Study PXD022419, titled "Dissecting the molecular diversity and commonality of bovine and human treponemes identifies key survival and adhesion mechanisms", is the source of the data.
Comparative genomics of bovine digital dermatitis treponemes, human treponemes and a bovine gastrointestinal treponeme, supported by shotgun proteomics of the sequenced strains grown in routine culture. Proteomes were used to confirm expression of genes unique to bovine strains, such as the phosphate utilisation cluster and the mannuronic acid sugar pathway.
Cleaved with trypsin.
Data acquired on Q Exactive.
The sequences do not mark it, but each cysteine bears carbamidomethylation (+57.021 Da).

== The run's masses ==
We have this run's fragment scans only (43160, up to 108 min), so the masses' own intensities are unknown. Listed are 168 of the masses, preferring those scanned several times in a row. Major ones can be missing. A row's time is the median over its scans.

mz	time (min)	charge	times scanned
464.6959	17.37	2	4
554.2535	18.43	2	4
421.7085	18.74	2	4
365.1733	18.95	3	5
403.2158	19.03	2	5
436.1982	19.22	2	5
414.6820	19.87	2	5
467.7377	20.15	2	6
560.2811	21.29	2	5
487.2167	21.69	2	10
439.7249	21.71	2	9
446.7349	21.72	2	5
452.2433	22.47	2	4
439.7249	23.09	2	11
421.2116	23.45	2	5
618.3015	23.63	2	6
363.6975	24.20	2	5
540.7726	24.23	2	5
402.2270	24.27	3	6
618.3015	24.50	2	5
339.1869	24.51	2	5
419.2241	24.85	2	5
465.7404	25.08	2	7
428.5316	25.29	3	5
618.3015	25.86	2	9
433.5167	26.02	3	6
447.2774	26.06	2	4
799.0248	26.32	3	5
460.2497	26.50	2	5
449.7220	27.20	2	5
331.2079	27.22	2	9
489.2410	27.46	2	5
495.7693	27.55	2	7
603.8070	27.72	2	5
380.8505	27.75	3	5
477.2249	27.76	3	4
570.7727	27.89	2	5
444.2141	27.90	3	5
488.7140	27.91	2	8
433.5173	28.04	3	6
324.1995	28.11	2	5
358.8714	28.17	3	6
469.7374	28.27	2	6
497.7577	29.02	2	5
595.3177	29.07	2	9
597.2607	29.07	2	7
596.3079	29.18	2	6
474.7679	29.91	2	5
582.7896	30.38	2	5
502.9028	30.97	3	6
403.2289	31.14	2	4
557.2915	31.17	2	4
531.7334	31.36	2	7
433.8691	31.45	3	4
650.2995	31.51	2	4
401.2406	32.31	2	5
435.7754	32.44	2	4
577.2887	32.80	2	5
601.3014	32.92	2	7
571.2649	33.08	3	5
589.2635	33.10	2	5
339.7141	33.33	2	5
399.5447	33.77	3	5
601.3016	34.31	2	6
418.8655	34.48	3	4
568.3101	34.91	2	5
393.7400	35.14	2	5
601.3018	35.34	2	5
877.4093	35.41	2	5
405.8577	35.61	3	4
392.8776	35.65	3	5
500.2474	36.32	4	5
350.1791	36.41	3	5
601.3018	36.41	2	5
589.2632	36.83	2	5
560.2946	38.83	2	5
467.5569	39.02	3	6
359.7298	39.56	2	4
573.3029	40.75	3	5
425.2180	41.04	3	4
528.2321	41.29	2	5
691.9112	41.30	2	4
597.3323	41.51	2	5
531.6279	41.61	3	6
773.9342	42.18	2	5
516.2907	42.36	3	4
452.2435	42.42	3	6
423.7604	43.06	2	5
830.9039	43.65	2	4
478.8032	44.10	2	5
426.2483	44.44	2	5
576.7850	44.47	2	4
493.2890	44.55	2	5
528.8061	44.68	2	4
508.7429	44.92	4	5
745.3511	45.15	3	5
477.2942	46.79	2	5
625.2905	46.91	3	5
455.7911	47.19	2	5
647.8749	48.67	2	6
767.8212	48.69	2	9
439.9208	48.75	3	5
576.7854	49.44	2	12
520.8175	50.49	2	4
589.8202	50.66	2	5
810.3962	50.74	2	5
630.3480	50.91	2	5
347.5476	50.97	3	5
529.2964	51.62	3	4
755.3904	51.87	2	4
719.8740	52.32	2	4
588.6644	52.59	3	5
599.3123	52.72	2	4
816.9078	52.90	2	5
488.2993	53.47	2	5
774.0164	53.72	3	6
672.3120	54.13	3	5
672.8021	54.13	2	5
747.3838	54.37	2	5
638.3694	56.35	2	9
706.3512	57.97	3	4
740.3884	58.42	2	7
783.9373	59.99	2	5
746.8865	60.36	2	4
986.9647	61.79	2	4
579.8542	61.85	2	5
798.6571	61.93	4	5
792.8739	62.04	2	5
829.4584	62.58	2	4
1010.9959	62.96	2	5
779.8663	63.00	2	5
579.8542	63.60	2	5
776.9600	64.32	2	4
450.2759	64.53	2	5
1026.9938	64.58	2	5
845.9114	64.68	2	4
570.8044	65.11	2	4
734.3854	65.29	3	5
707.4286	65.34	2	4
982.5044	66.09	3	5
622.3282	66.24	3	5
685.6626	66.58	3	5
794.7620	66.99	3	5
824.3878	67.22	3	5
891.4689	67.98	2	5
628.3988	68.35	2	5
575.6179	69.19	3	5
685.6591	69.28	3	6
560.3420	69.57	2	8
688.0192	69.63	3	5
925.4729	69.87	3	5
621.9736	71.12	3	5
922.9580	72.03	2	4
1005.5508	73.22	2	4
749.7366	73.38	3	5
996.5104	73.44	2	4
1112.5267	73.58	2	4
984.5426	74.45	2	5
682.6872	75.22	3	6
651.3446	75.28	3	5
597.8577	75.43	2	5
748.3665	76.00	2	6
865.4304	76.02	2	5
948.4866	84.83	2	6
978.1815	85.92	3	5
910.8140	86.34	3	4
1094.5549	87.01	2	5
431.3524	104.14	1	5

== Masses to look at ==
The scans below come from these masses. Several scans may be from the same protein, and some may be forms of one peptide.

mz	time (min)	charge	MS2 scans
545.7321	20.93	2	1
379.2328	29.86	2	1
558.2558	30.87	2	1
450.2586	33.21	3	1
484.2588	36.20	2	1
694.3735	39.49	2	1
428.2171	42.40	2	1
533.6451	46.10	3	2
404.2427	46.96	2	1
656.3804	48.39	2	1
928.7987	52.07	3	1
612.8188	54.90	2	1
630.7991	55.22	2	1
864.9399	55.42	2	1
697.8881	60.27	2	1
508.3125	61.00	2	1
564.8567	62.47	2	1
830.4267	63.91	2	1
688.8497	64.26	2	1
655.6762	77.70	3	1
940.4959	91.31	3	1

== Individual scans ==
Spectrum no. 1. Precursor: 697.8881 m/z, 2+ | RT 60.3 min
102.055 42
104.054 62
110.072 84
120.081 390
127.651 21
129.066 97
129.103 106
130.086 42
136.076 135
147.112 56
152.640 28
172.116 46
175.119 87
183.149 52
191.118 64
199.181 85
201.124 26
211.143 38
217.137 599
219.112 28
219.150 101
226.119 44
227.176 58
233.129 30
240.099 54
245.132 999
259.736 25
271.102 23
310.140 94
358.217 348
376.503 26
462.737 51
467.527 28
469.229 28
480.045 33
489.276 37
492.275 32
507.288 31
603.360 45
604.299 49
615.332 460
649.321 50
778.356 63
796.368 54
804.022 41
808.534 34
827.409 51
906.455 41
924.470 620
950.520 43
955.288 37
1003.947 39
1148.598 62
Ion assignments:
| m/z | ion |
|---|---|
| 147.112 | y(1) |
| 615.332 | y(5) |
| 827.409 | y(7) |
| 924.470 | y(8) |
| 462.737 | y(8) 2+ |
| 245.132 | b(2) |
| 358.217 | b(3) |
| 129.103 | y(1)-H2O |
| 130.086 | y(1)-NH3 |
| 906.455 | y(8)-H2O |
| 217.137 | a(2) |
| 183.149 | int(IP-CO) |
| 199.181 | int(LL-CO) |
| 211.143 | int(IP) |
| 227.176 | int(LL) |
| 310.140 | int(PPD) |
| 469.229 | int(PLEE) |
| 649.321 | int(PPDPLE) |
| 102.055 | immonium E |
| 104.054 | immonium M |
Putative IDs:
  MLLIPPDPLEEK - more likely than not
From: Peptide chain release factor 1 (prfA, S6A8L2, Treponema pedis), if the peptide is right

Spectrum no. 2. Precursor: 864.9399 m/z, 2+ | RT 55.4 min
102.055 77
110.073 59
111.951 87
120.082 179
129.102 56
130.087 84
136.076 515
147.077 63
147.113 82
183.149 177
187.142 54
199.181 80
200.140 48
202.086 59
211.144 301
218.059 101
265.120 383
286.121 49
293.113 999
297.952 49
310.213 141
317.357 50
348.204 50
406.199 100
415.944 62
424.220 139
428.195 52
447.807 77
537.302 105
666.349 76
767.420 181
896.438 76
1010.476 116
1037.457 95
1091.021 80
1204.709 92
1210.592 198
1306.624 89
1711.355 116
Ion assignments:
| m/z | ion |
|---|---|
| 147.113 | y(1) |
| 424.220 | y(4) |
| 537.302 | y(5) |
| 666.349 | y(6) |
| 896.438 | y(8) |
| 1010.476 | y(9) |
| 1210.592 | y(11) |
| 293.113 | b(2) |
| 406.199 | b(3) |
| 129.102 | y(1)-H2O |
| 130.087 | y(1)-NH3 |
| 265.120 | a(2) |
| 102.055 | immonium E |
| 136.076 | immonium Y |
Putative IDs:
  YEIISLNETELGGYK - almost certain
From: Peptide chain release factor 1 (prfA, S6A8L2, Treponema pedis)

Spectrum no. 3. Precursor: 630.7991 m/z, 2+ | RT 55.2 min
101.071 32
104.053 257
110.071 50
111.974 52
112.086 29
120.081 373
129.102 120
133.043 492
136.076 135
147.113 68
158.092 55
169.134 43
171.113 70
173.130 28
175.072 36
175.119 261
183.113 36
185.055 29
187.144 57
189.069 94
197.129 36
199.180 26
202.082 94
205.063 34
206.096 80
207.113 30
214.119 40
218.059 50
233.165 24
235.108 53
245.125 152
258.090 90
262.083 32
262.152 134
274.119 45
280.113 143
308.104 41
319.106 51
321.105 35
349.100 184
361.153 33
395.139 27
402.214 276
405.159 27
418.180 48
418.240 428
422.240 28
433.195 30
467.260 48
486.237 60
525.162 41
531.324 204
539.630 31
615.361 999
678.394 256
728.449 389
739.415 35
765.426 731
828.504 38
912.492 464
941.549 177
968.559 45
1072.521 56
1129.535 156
Ion assignments:
| m/z | ion |
|---|---|
| 175.119 | y(1) |
| 262.152 | y(2) |
| 418.240 | y(4) |
| 531.324 | y(5) |
| 678.394 | y(6) |
| 765.426 | y(7) |
| 912.492 | y(8) |
| 1072.521 | y(9) |
| 1129.535 | y(10) |
| 189.069 | b(2) |
| 349.100 | b(3) |
| 158.092 | y(1)-NH3 |
| 245.125 | y(2)-NH3 |
| 321.105 | a(3) |
| 171.113 | int(LG) |
| 207.113 | int(FS-CO) |
| 218.059 | int(GC) |
| 235.108 | int(FS) |
| 280.113 | int(CF-CO) |
| 308.104 | int(CF) |
| 395.139 | int(CFS) |
| 104.053 | immonium M |
| 112.086 | immonium R-NH3 |
| 120.081 | immonium F |
| 133.043 | immonium C(cam) |
Putative IDs:
  MGCFSFLGVSR - almost certain
From: Dihydropteroate synthase (folP, S6A8N7, Treponema pedis)

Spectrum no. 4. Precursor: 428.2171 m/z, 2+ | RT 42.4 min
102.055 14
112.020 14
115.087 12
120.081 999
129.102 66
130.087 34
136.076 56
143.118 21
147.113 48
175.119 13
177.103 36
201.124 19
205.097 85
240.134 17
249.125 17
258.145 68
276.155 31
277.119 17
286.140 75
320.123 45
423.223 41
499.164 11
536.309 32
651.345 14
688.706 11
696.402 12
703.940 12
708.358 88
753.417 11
Ion assignments:
| m/z | ion |
|---|---|
| 147.113 | y(1) |
| 276.155 | y(2) |
| 423.223 | y(3) |
| 536.309 | y(4) |
| 651.345 | y(5) |
| 708.358 | y(6) |
| 205.097 | b(2) |
| 320.123 | b(3) |
| 129.102 | y(1)-H2O |
| 130.087 | y(1)-NH3 |
| 258.145 | y(2)-H2O |
| 177.103 | a(2) |
| 249.125 | int(FE-CO) |
| 277.119 | int(FE) |
| 286.140 | int(GDL) |
| 102.055 | immonium E |
| 120.081 | immonium F |
Putative IDs:
  FGDLFEK - almost certain
From: a variant or close relative of V-type ATP synthase beta chain (atpB, A0A0B7GQB5, Treponema phagedenis)

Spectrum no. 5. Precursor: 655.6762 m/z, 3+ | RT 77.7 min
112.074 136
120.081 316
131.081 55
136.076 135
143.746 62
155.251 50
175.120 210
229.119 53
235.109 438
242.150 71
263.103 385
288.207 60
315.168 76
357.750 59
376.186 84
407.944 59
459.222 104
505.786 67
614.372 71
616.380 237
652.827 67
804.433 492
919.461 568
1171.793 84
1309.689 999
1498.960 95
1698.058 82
Ion assignments:
| m/z | ion |
|---|---|
| 175.120 | y(1) |
| 288.207 | y(2) |
| 616.380 | y(5) |
| 804.433 | y(7) |
| 919.461 | y(8) |
| 263.103 | b(2) |
| 376.186 | b(3) |
| 235.109 | a(2) |
| 229.119 | int(ID) |
| 242.150 | int(IQ) |
| 120.081 | immonium F |
Putative IDs:
  DFIQTGISAIDGMNTLIR - highly likely
From: a variant or close relative of V-type ATP synthase beta chain (atpB, A0A0B7GQB5, Treponema phagedenis)

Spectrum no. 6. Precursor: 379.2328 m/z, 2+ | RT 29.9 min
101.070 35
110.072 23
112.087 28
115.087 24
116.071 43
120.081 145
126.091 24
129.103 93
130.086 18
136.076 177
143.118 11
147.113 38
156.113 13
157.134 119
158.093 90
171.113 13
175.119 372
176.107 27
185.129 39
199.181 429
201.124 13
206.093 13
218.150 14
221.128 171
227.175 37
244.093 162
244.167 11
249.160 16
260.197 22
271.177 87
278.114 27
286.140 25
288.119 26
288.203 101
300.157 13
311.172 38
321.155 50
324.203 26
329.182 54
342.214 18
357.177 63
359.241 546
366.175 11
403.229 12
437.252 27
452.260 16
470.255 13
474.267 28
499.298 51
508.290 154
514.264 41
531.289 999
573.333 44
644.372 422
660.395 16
Ion assignments:
| m/z | ion |
|---|---|
| 175.119 | y(1) |
| 288.203 | y(2) |
| 359.241 | y(3) |
| 474.267 | y(4) |
| 531.289 | y(5) |
| 644.372 | y(6) |
| 227.175 | b(2) |
| 158.093 | y(1)-NH3 |
| 271.177 | y(2)-NH3 |
| 342.214 | y(3)-NH3 |
| 514.264 | y(5)-NH3 |
| 199.181 | a(2) |
| 143.118 | int(IG-CO) |
| 157.134 | int(AI-CO) |
| 171.113 | int(IG) |
| 185.129 | int(AI) |
| 244.093 | int(GDA) |
| 286.140 | int(IGD) |
| 300.157 | int(DAI) |
| 357.177 | int(IGDA) |
| 112.087 | immonium R-NH3 |
Putative IDs:
  IIGDAIR - highly likely
From: Dihydropteroate synthase (folP, S6A8N7, Treponema pedis)

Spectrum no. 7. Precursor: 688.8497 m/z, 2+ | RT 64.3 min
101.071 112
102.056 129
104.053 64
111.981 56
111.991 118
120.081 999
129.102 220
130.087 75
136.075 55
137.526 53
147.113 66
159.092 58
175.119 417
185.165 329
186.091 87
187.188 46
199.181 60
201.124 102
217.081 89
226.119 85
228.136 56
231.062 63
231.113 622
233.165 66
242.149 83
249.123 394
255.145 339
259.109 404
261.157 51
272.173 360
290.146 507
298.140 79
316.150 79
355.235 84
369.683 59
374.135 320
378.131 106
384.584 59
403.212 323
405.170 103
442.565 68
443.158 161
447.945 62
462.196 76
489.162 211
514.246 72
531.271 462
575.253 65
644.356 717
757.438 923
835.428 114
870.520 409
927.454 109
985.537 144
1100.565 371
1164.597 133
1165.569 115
Ion assignments:
| m/z | ion |
|---|---|
| 175.119 | y(1) |
| 272.173 | y(2) |
| 403.212 | y(3) |
| 531.271 | y(4) |
| 644.356 | y(5) |
| 757.438 | y(6) |
| 870.520 | y(7) |
| 985.537 | y(8) |
| 1100.565 | y(9) |
| 255.145 | y(2)-NH3 |
| 514.246 | y(4)-NH3 |
| 259.109 | b(2)-H2O |
| 374.135 | b(3)-H2O |
| 489.162 | b(4)-H2O |
| 102.056 | a(1) |
| 249.123 | a(2) |
| 231.062 | int(DD) |
| 242.149 | int(LQ) |
| 355.235 | int(LLQ) |
| 378.131 | int(FDD) |
| 101.071 | immonium Q |
| 104.053 | immonium M |
| 120.081 | immonium F |
Putative IDs:
  EFDDILLQMPR - almost certain
From: Probable queuosine precursor transporter (TPE_2274, S6A1K0, Treponema pedis)

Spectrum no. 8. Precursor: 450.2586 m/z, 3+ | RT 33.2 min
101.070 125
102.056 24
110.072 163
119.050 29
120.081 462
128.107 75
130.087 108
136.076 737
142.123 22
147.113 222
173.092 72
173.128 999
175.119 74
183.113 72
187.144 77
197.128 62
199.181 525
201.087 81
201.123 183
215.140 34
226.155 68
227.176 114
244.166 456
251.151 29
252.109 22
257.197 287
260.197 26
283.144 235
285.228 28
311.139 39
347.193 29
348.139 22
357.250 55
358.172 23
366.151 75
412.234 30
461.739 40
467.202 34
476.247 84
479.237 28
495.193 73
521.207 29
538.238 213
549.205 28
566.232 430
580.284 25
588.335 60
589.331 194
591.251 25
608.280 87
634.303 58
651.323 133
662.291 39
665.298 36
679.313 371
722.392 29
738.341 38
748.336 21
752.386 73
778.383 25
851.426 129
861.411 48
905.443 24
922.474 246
Ion assignments:
| m/z | ion |
|---|---|
| 147.113 | y(1) |
| 244.166 | y(2) |
| 357.250 | y(3) |
| 722.392 | y(6) |
| 851.426 | y(7) |
| 922.474 | y(8) |
| 461.739 | y(8) 2+ |
| 227.176 | b(2) |
| 130.087 | y(1)-NH3 |
| 226.155 | y(2)-H2O |
| 905.443 | y(8)-NH3 |
| 199.181 | a(2) |
| 366.151 | int(NNH) |
| 479.237 | int(NNHI) |
| 495.193 | int(ENNH) |
| 102.056 | immonium E |
| 110.072 | immonium H |
Putative IDs:
  ILTVAENNHIPK - almost certain
From: Dihydropteroate synthase (folP, S6A8N7, Treponema pedis)

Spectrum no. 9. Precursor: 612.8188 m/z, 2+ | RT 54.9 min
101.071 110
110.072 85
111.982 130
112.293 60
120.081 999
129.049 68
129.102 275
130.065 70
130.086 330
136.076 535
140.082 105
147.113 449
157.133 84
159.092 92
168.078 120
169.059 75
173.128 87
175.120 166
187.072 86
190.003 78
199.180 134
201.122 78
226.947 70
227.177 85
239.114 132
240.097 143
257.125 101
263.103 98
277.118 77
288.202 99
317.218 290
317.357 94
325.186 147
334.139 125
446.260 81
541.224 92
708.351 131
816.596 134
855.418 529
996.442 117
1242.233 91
Ion assignments:
| m/z | ion |
|---|---|
| 147.113 | y(1) |
| 317.218 | y(3) |
| 446.260 | y(4) |
| 708.351 | y(6) |
| 855.418 | y(7) |
| 257.125 | b(3) |
| 129.102 | y(1)-H2O |
| 130.086 | y(1)-NH3 |
| 168.078 | b(2)-H2O |
| 169.059 | b(2)-NH3 |
| 239.114 | b(3)-H2O |
| 240.097 | b(3)-NH3 |
| 101.071 | a(1) |
| 187.072 | int(EG) |
| 263.103 | int(FD) |
| 277.118 | int(FE) |
| 334.139 | int(FEG) |
| 120.081 | immonium F |
Putative IDs:
  QGAIFDFEGIK - almost certain
From: Voltage-gated chloride channel (TPE_1774, S6A0L9, Treponema pedis)

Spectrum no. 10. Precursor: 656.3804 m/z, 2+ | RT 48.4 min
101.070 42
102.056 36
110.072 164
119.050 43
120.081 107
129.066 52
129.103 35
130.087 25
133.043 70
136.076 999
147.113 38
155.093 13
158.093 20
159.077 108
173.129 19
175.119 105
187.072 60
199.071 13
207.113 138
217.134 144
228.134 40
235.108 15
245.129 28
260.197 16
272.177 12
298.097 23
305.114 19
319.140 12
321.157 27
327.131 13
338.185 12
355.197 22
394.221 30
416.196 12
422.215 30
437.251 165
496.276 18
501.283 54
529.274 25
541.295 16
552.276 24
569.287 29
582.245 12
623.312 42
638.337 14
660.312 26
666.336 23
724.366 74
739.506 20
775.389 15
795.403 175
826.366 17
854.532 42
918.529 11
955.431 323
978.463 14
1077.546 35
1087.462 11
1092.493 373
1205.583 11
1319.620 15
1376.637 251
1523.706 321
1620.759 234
Ion assignments:
| m/z | ion |
|---|---|
| 147.113 | y(1) |
| 739.506 | y(7) |
| 854.532 | y(8) |
| 129.066 | b(2) |
| 129.103 | y(1)-H2O |
| 130.087 | y(1)-NH3 |
| 327.131 | b(4)-H2O |
| 101.070 | a(2) |
| 102.056 | immonium E |
Putative IDs:
  GAESIDGPIIIVK - highly likely
From: a variant or close relative of V-type ATP synthase beta chain (atpB, A0A0B7GQB5, Treponema phagedenis)
Probable co-eluting peptide: DAYPFGGGLHCATADVYR, 3+, precursor 657.30. Ions: y(1) 175.119, b(2) 187.072, y(2) 338.185, y(3) 437.251, y(4) 552.276, y(5) 623.312, y(6) 724.366, y(7) 795.403, y(8) 955.431, y(9) 1092.493, y(12) 1319.620, y(13) 1376.637, y(14) 1523.706, y(15) 1620.759

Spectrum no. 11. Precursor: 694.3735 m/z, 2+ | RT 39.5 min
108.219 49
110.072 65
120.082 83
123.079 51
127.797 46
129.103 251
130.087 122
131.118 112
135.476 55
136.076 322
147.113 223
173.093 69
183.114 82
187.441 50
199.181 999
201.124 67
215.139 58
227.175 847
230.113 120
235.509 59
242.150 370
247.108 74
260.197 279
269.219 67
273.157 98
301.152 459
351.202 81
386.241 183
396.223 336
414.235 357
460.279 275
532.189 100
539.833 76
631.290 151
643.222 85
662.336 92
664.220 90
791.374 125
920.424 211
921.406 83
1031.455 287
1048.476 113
Ion assignments:
| m/z | ion |
|---|---|
| 147.113 | y(1) |
| 260.197 | y(2) |
| 460.279 | y(4) |
| 662.336 | y(6) |
| 791.374 | y(7) |
| 920.424 | y(8) |
| 1048.476 | y(9) |
| 227.175 | b(2) |
| 129.103 | y(1)-H2O |
| 130.087 | y(1)-NH3 |
| 1031.455 | y(9)-NH3 |
| 199.181 | a(2) |
| 242.150 | int(IQ) |
Putative IDs:
  ILIQEESDAELK - almost certain
From: Peptide chain release factor 1 (prfA, S6A8L2, Treponema pedis)

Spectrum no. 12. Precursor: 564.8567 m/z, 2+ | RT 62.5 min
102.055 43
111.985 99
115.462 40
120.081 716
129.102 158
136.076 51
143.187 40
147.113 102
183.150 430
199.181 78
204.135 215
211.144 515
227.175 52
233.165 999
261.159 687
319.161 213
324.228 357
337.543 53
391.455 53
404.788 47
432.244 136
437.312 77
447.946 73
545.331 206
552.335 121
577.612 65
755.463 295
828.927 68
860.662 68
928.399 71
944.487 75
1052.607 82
Ion assignments:
| m/z | ion |
|---|---|
| 147.113 | y(1) |
| 204.135 | y(2) |
| 319.161 | y(3) |
| 432.244 | y(4) |
| 545.331 | y(5) |
| 755.463 | y(7) |
| 261.159 | b(2) |
| 129.102 | y(1)-H2O |
| 233.165 | a(2) |
| 183.150 | int(IP-CO) |
| 199.181 | int(II-CO) |
| 211.144 | int(IP) |
| 227.175 | int(II) |
| 324.228 | int(IPI) |
| 437.312 | int(IPII) |
| 552.335 | int(PIIID) |
| 120.081 | immonium F |
Putative IDs:
  IFIPIIIDGK - almost certain
From: PDZ domain-containing protein (TPE_1006, S5ZLP3, Treponema pedis)

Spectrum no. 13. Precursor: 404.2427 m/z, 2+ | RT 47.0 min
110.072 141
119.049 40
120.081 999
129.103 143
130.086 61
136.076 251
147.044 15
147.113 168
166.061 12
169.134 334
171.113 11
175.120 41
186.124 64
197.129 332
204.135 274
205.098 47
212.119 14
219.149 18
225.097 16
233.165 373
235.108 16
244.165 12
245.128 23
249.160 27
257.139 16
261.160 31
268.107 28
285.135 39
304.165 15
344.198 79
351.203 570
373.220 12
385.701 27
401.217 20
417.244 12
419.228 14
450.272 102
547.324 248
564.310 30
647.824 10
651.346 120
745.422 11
Ion assignments:
| m/z | ion |
|---|---|
| 147.113 | y(1) |
| 204.135 | y(2) |
| 351.203 | y(3) |
| 450.272 | y(4) |
| 547.324 | y(5) |
| 261.160 | b(2) |
| 129.103 | y(1)-H2O |
| 130.086 | y(1)-NH3 |
| 186.124 | y(2)-H2O |
| 233.165 | a(2) |
| 169.134 | int(PV-CO) |
| 197.129 | int(PV) |
| 205.098 | int(FG) |
| 245.128 | int(FP) |
| 304.165 | int(VFG) |
| 344.198 | int(FPV) |
| 401.217 | int(PVFG) |
| 120.081 | immonium F |
Putative IDs:
  IFPVFGK - almost certain
From: Dihydropteroate synthase (folP, S6A8N7, Treponema pedis)

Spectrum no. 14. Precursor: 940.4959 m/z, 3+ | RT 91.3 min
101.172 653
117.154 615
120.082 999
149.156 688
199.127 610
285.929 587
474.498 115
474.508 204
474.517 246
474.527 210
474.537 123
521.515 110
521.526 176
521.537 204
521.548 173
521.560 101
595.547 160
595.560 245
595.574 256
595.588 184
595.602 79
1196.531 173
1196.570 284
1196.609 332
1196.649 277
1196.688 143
Ion assignments: -
Putative IDs: no reliable match

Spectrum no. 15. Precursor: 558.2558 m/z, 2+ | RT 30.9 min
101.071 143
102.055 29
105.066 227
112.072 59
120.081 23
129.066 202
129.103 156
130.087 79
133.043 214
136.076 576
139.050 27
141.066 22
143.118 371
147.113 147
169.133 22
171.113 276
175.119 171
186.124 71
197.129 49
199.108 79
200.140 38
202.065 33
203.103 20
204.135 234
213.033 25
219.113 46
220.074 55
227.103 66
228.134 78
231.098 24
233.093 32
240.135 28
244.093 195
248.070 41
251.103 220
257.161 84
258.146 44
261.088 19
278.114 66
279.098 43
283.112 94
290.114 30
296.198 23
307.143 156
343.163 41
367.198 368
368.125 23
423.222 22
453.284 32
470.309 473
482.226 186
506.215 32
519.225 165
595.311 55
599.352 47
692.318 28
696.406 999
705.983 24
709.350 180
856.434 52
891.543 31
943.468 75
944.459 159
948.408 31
Ion assignments:
| m/z | ion |
|---|---|
| 147.113 | y(1) |
| 204.135 | y(2) |
| 367.198 | y(3) |
| 482.226 | y(4) |
| 595.311 | y(5) |
| 709.350 | y(6) |
| 129.066 | b(2) |
| 244.093 | b(3) |
| 129.103 | y(1)-H2O |
| 130.087 | y(1)-NH3 |
| 186.124 | y(2)-H2O |
| 692.318 | y(6)-NH3 |
| 101.071 | a(2) |
| 343.163 | int(NLD) |
| 136.076 | immonium Y |
Putative IDs:
  AGDYNLDYGK - almost certain
From: Peptide chain release factor 1 (prfA, S6A8L2, Treponema pedis)
Probable co-eluting peptide: GLSCPEPVVR, 2+, precursor 557.29. Ions: b(2) 171.113, y(1) 175.119, b(3) 258.146, y(4) 470.309, y(5) 599.352, y(6) 696.406, y(7) 856.434, y(8) 943.468

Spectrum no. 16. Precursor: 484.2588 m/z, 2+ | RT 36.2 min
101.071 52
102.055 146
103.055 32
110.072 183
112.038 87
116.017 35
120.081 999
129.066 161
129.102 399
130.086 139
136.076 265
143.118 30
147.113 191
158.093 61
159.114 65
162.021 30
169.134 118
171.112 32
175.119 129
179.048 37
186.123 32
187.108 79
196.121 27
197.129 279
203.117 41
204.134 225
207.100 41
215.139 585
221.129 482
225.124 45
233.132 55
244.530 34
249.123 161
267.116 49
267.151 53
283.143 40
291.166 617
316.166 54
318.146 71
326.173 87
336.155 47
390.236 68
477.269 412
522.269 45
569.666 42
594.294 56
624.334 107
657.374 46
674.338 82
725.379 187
Ion assignments:
| m/z | ion |
|---|---|
| 147.113 | y(1) |
| 204.134 | y(2) |
| 291.166 | y(3) |
| 390.236 | y(4) |
| 477.269 | y(5) |
| 624.334 | y(6) |
| 725.379 | y(7) |
| 129.102 | y(1)-H2O |
| 130.086 | y(1)-NH3 |
| 186.123 | y(2)-H2O |
| 187.108 | y(2)-NH3 |
| 225.124 | b(2)-H2O |
| 326.173 | b(3)-H2O |
| 102.055 | a(1) |
| 215.139 | a(2) |
| 221.129 | int(TF-CO) |
| 249.123 | int(TF) |
| 318.146 | int(TFS-H2O) |
| 336.155 | int(TFS) |
| 120.081 | immonium F |
Putative IDs:
  EITFSVSGK - almost certain
From: Peptide chain release factor 1 (prfA, S6A8L2, Treponema pedis)

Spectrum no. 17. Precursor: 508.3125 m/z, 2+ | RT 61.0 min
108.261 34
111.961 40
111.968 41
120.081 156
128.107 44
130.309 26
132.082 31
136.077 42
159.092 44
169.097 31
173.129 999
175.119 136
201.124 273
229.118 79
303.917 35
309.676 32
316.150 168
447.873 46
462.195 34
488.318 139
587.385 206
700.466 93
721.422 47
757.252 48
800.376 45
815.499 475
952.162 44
Ion assignments:
| m/z | ion |
|---|---|
| 175.119 | y(1) |
| 488.318 | y(4) |
| 587.385 | y(5) |
| 700.466 | y(6) |
| 815.499 | y(7) |
| 201.124 | b(2) |
| 316.150 | b(3) |
| 173.129 | a(2) |
| 229.118 | int(ID) |
Putative IDs:
  SIDIVSLLR - almost certain
From: Voltage-gated chloride channel (TPE_1774, S6A0L9, Treponema pedis)

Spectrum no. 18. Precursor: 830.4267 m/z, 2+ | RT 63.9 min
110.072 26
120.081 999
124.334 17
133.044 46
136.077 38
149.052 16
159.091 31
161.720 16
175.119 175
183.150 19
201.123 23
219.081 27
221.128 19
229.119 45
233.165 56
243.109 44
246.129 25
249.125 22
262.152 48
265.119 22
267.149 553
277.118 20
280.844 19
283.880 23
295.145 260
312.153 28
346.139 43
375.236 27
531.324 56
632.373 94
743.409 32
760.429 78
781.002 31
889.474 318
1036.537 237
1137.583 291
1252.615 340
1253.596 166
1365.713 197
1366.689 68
Ion assignments:
| m/z | ion |
|---|---|
| 175.119 | y(1) |
| 262.152 | y(2) |
| 375.236 | y(3) |
| 531.324 | y(5) |
| 632.373 | y(6) |
| 760.429 | y(7) |
| 889.474 | y(8) |
| 1036.537 | y(9) |
| 1137.583 | y(10) |
| 1252.615 | y(11) |
| 1365.713 | y(12) |
| 295.145 | b(2) |
| 743.409 | y(7)-NH3 |
| 267.149 | a(2) |
| 201.123 | int(LS) |
| 221.128 | int(TF-CO) |
| 229.119 | int(ID) |
| 249.125 | int(TF) |
| 277.118 | int(FE) |
| 120.081 | immonium F |
Putative IDs:
  FFIDTFEQTGVLSR - almost certain
From: a variant or close relative of V-type ATP synthase beta chain (atpB, A0A0B7GQB5, Treponema phagedenis)

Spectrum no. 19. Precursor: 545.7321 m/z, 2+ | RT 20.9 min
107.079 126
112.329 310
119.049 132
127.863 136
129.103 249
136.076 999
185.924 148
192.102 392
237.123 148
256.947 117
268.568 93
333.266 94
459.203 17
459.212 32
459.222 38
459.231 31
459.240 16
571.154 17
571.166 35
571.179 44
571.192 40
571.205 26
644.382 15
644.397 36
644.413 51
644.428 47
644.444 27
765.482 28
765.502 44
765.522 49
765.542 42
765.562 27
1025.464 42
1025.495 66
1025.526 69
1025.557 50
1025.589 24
Ion assignments:
| m/z | ion |
|---|---|
| 136.076 | immonium Y |
Putative IDs:
  KVSDMSYM[+15.9949]N - less likely
  KVSDM[+15.9949]SYMN - less likely
From: Probable phosphoglycerate mutase (SAMN04487977_102564, A0A1H9DG34, Treponema bryantii), if the peptide is right

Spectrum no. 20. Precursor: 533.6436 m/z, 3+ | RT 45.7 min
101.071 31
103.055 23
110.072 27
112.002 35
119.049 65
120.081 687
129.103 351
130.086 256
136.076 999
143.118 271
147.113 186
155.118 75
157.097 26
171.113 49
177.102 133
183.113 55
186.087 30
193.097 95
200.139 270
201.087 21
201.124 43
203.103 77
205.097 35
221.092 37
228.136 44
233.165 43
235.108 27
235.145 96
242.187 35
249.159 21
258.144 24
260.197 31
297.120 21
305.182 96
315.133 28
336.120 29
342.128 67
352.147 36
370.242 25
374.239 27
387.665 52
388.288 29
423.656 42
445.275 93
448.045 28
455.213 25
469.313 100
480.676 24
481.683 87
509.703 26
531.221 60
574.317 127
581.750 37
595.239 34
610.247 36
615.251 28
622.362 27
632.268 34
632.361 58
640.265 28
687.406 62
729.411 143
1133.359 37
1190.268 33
Ion assignments: -
Putative IDs: no peptide assigned

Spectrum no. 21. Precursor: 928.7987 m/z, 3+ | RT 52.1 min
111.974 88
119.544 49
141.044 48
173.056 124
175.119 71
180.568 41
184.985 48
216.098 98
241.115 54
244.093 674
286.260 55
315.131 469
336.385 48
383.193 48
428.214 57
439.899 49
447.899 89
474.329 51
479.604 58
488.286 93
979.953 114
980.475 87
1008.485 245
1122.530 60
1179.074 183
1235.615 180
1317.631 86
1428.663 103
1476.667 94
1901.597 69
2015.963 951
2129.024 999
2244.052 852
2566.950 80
Ion assignments:
| m/z | ion |
|---|---|
| 175.119 | y(1) |
| 488.286 | y(4) |
| 2015.963 | y(20) |
| 1008.485 | y(20) 2+ |
| 2129.024 | y(21) |
| 2244.052 | y(22) |
| 1122.530 | y(22) 2+ |
| 1179.074 | y(23) 2+ |
| 1235.615 | y(24) 2+ |
| 173.056 | b(2) |
| 244.093 | b(3) |
| 315.131 | b(4) |
| 428.214 | b(5) |
| 216.098 | a(3) |
Putative IDs:
  DGAAILDIGGESTRPGSTPVSAEDEIAR - highly likely
From: Dihydropteroate synthase (folP, S6A8N7, Treponema pedis)

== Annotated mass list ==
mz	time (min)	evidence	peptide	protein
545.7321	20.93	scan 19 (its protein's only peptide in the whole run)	KVSDMSYM[+15.9949]N (only a guess)	Probable phosphoglycerate mutase (A0A1H9DG34), if the peptide is right (rests on one peptide)
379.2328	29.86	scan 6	IIGDAIR	folP
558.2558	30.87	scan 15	AGDYNLDYGK	prfA
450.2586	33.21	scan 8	ILTVAENNHIPK	folP
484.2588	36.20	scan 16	EITFSVSGK	prfA
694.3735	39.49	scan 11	ILIQEESDAELK	prfA
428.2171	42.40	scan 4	FGDLFEK	a variant or close relative of atpB
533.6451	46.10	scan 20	unknown	-
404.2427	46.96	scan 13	IFPVFGK	folP
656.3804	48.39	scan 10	GAESIDGPIIIVK	a variant or close relative of atpB
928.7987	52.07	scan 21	DGAAILDIGGESTRPGSTPVSAEDEIAR	folP
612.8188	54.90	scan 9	QGAIFDFEGIK	Voltage-gated chloride channel (S6A0L9)
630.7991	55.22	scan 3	MGCFSFLGVSR	folP
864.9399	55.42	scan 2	YEIISLNETELGGYK	prfA
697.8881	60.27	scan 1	MLLIPPDPLEEK (uncertain)	prfA, if the peptide is right
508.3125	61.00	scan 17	SIDIVSLLR	Voltage-gated chloride channel (S6A0L9)
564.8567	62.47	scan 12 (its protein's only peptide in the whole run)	IFIPIIIDGK	PDZ domain-containing protein (S5ZLP3) (rests on one peptide)
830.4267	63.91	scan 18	FFIDTFEQTGVLSR	a variant or close relative of atpB
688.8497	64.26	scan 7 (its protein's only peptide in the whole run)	EFDDILLQMPR	Probable queuosine precursor transporter (S6A1K0) (rests on one peptide)
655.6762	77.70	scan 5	DFIQTGISAIDGMNTLIR	a variant or close relative of atpB
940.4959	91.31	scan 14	unknown	-

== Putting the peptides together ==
- Scans 2, 11, 15 and 16: 4 peptides of Peptide chain release factor 1 (prfA, S6A8L2, Treponema pedis). These scans cover residues 75-86, 157-180 and 365-374 of its 374 residues. Scan 1 may belong here too.
- Scans 3, 6, 8, 13 and 21: 5 peptides of Dihydropteroate synthase (folP, S6A8N7, Treponema pedis). These scans cover residues 54-81, 159-165, 193-204, 235-245 and 303-309 of its 325 residues.
- Scans 4, 5, 10 and 18: 4 peptides of V-type ATP synthase beta chain (atpB, A0A0B7GQB5, Treponema phagedenis) or of its close relatives.
- Scans 9 and 17: 2 peptides of Voltage-gated chloride channel (TPE_1774, S6A0L9, Treponema pedis). These scans cover residues 42-50 and 217-227 of its 525 residues.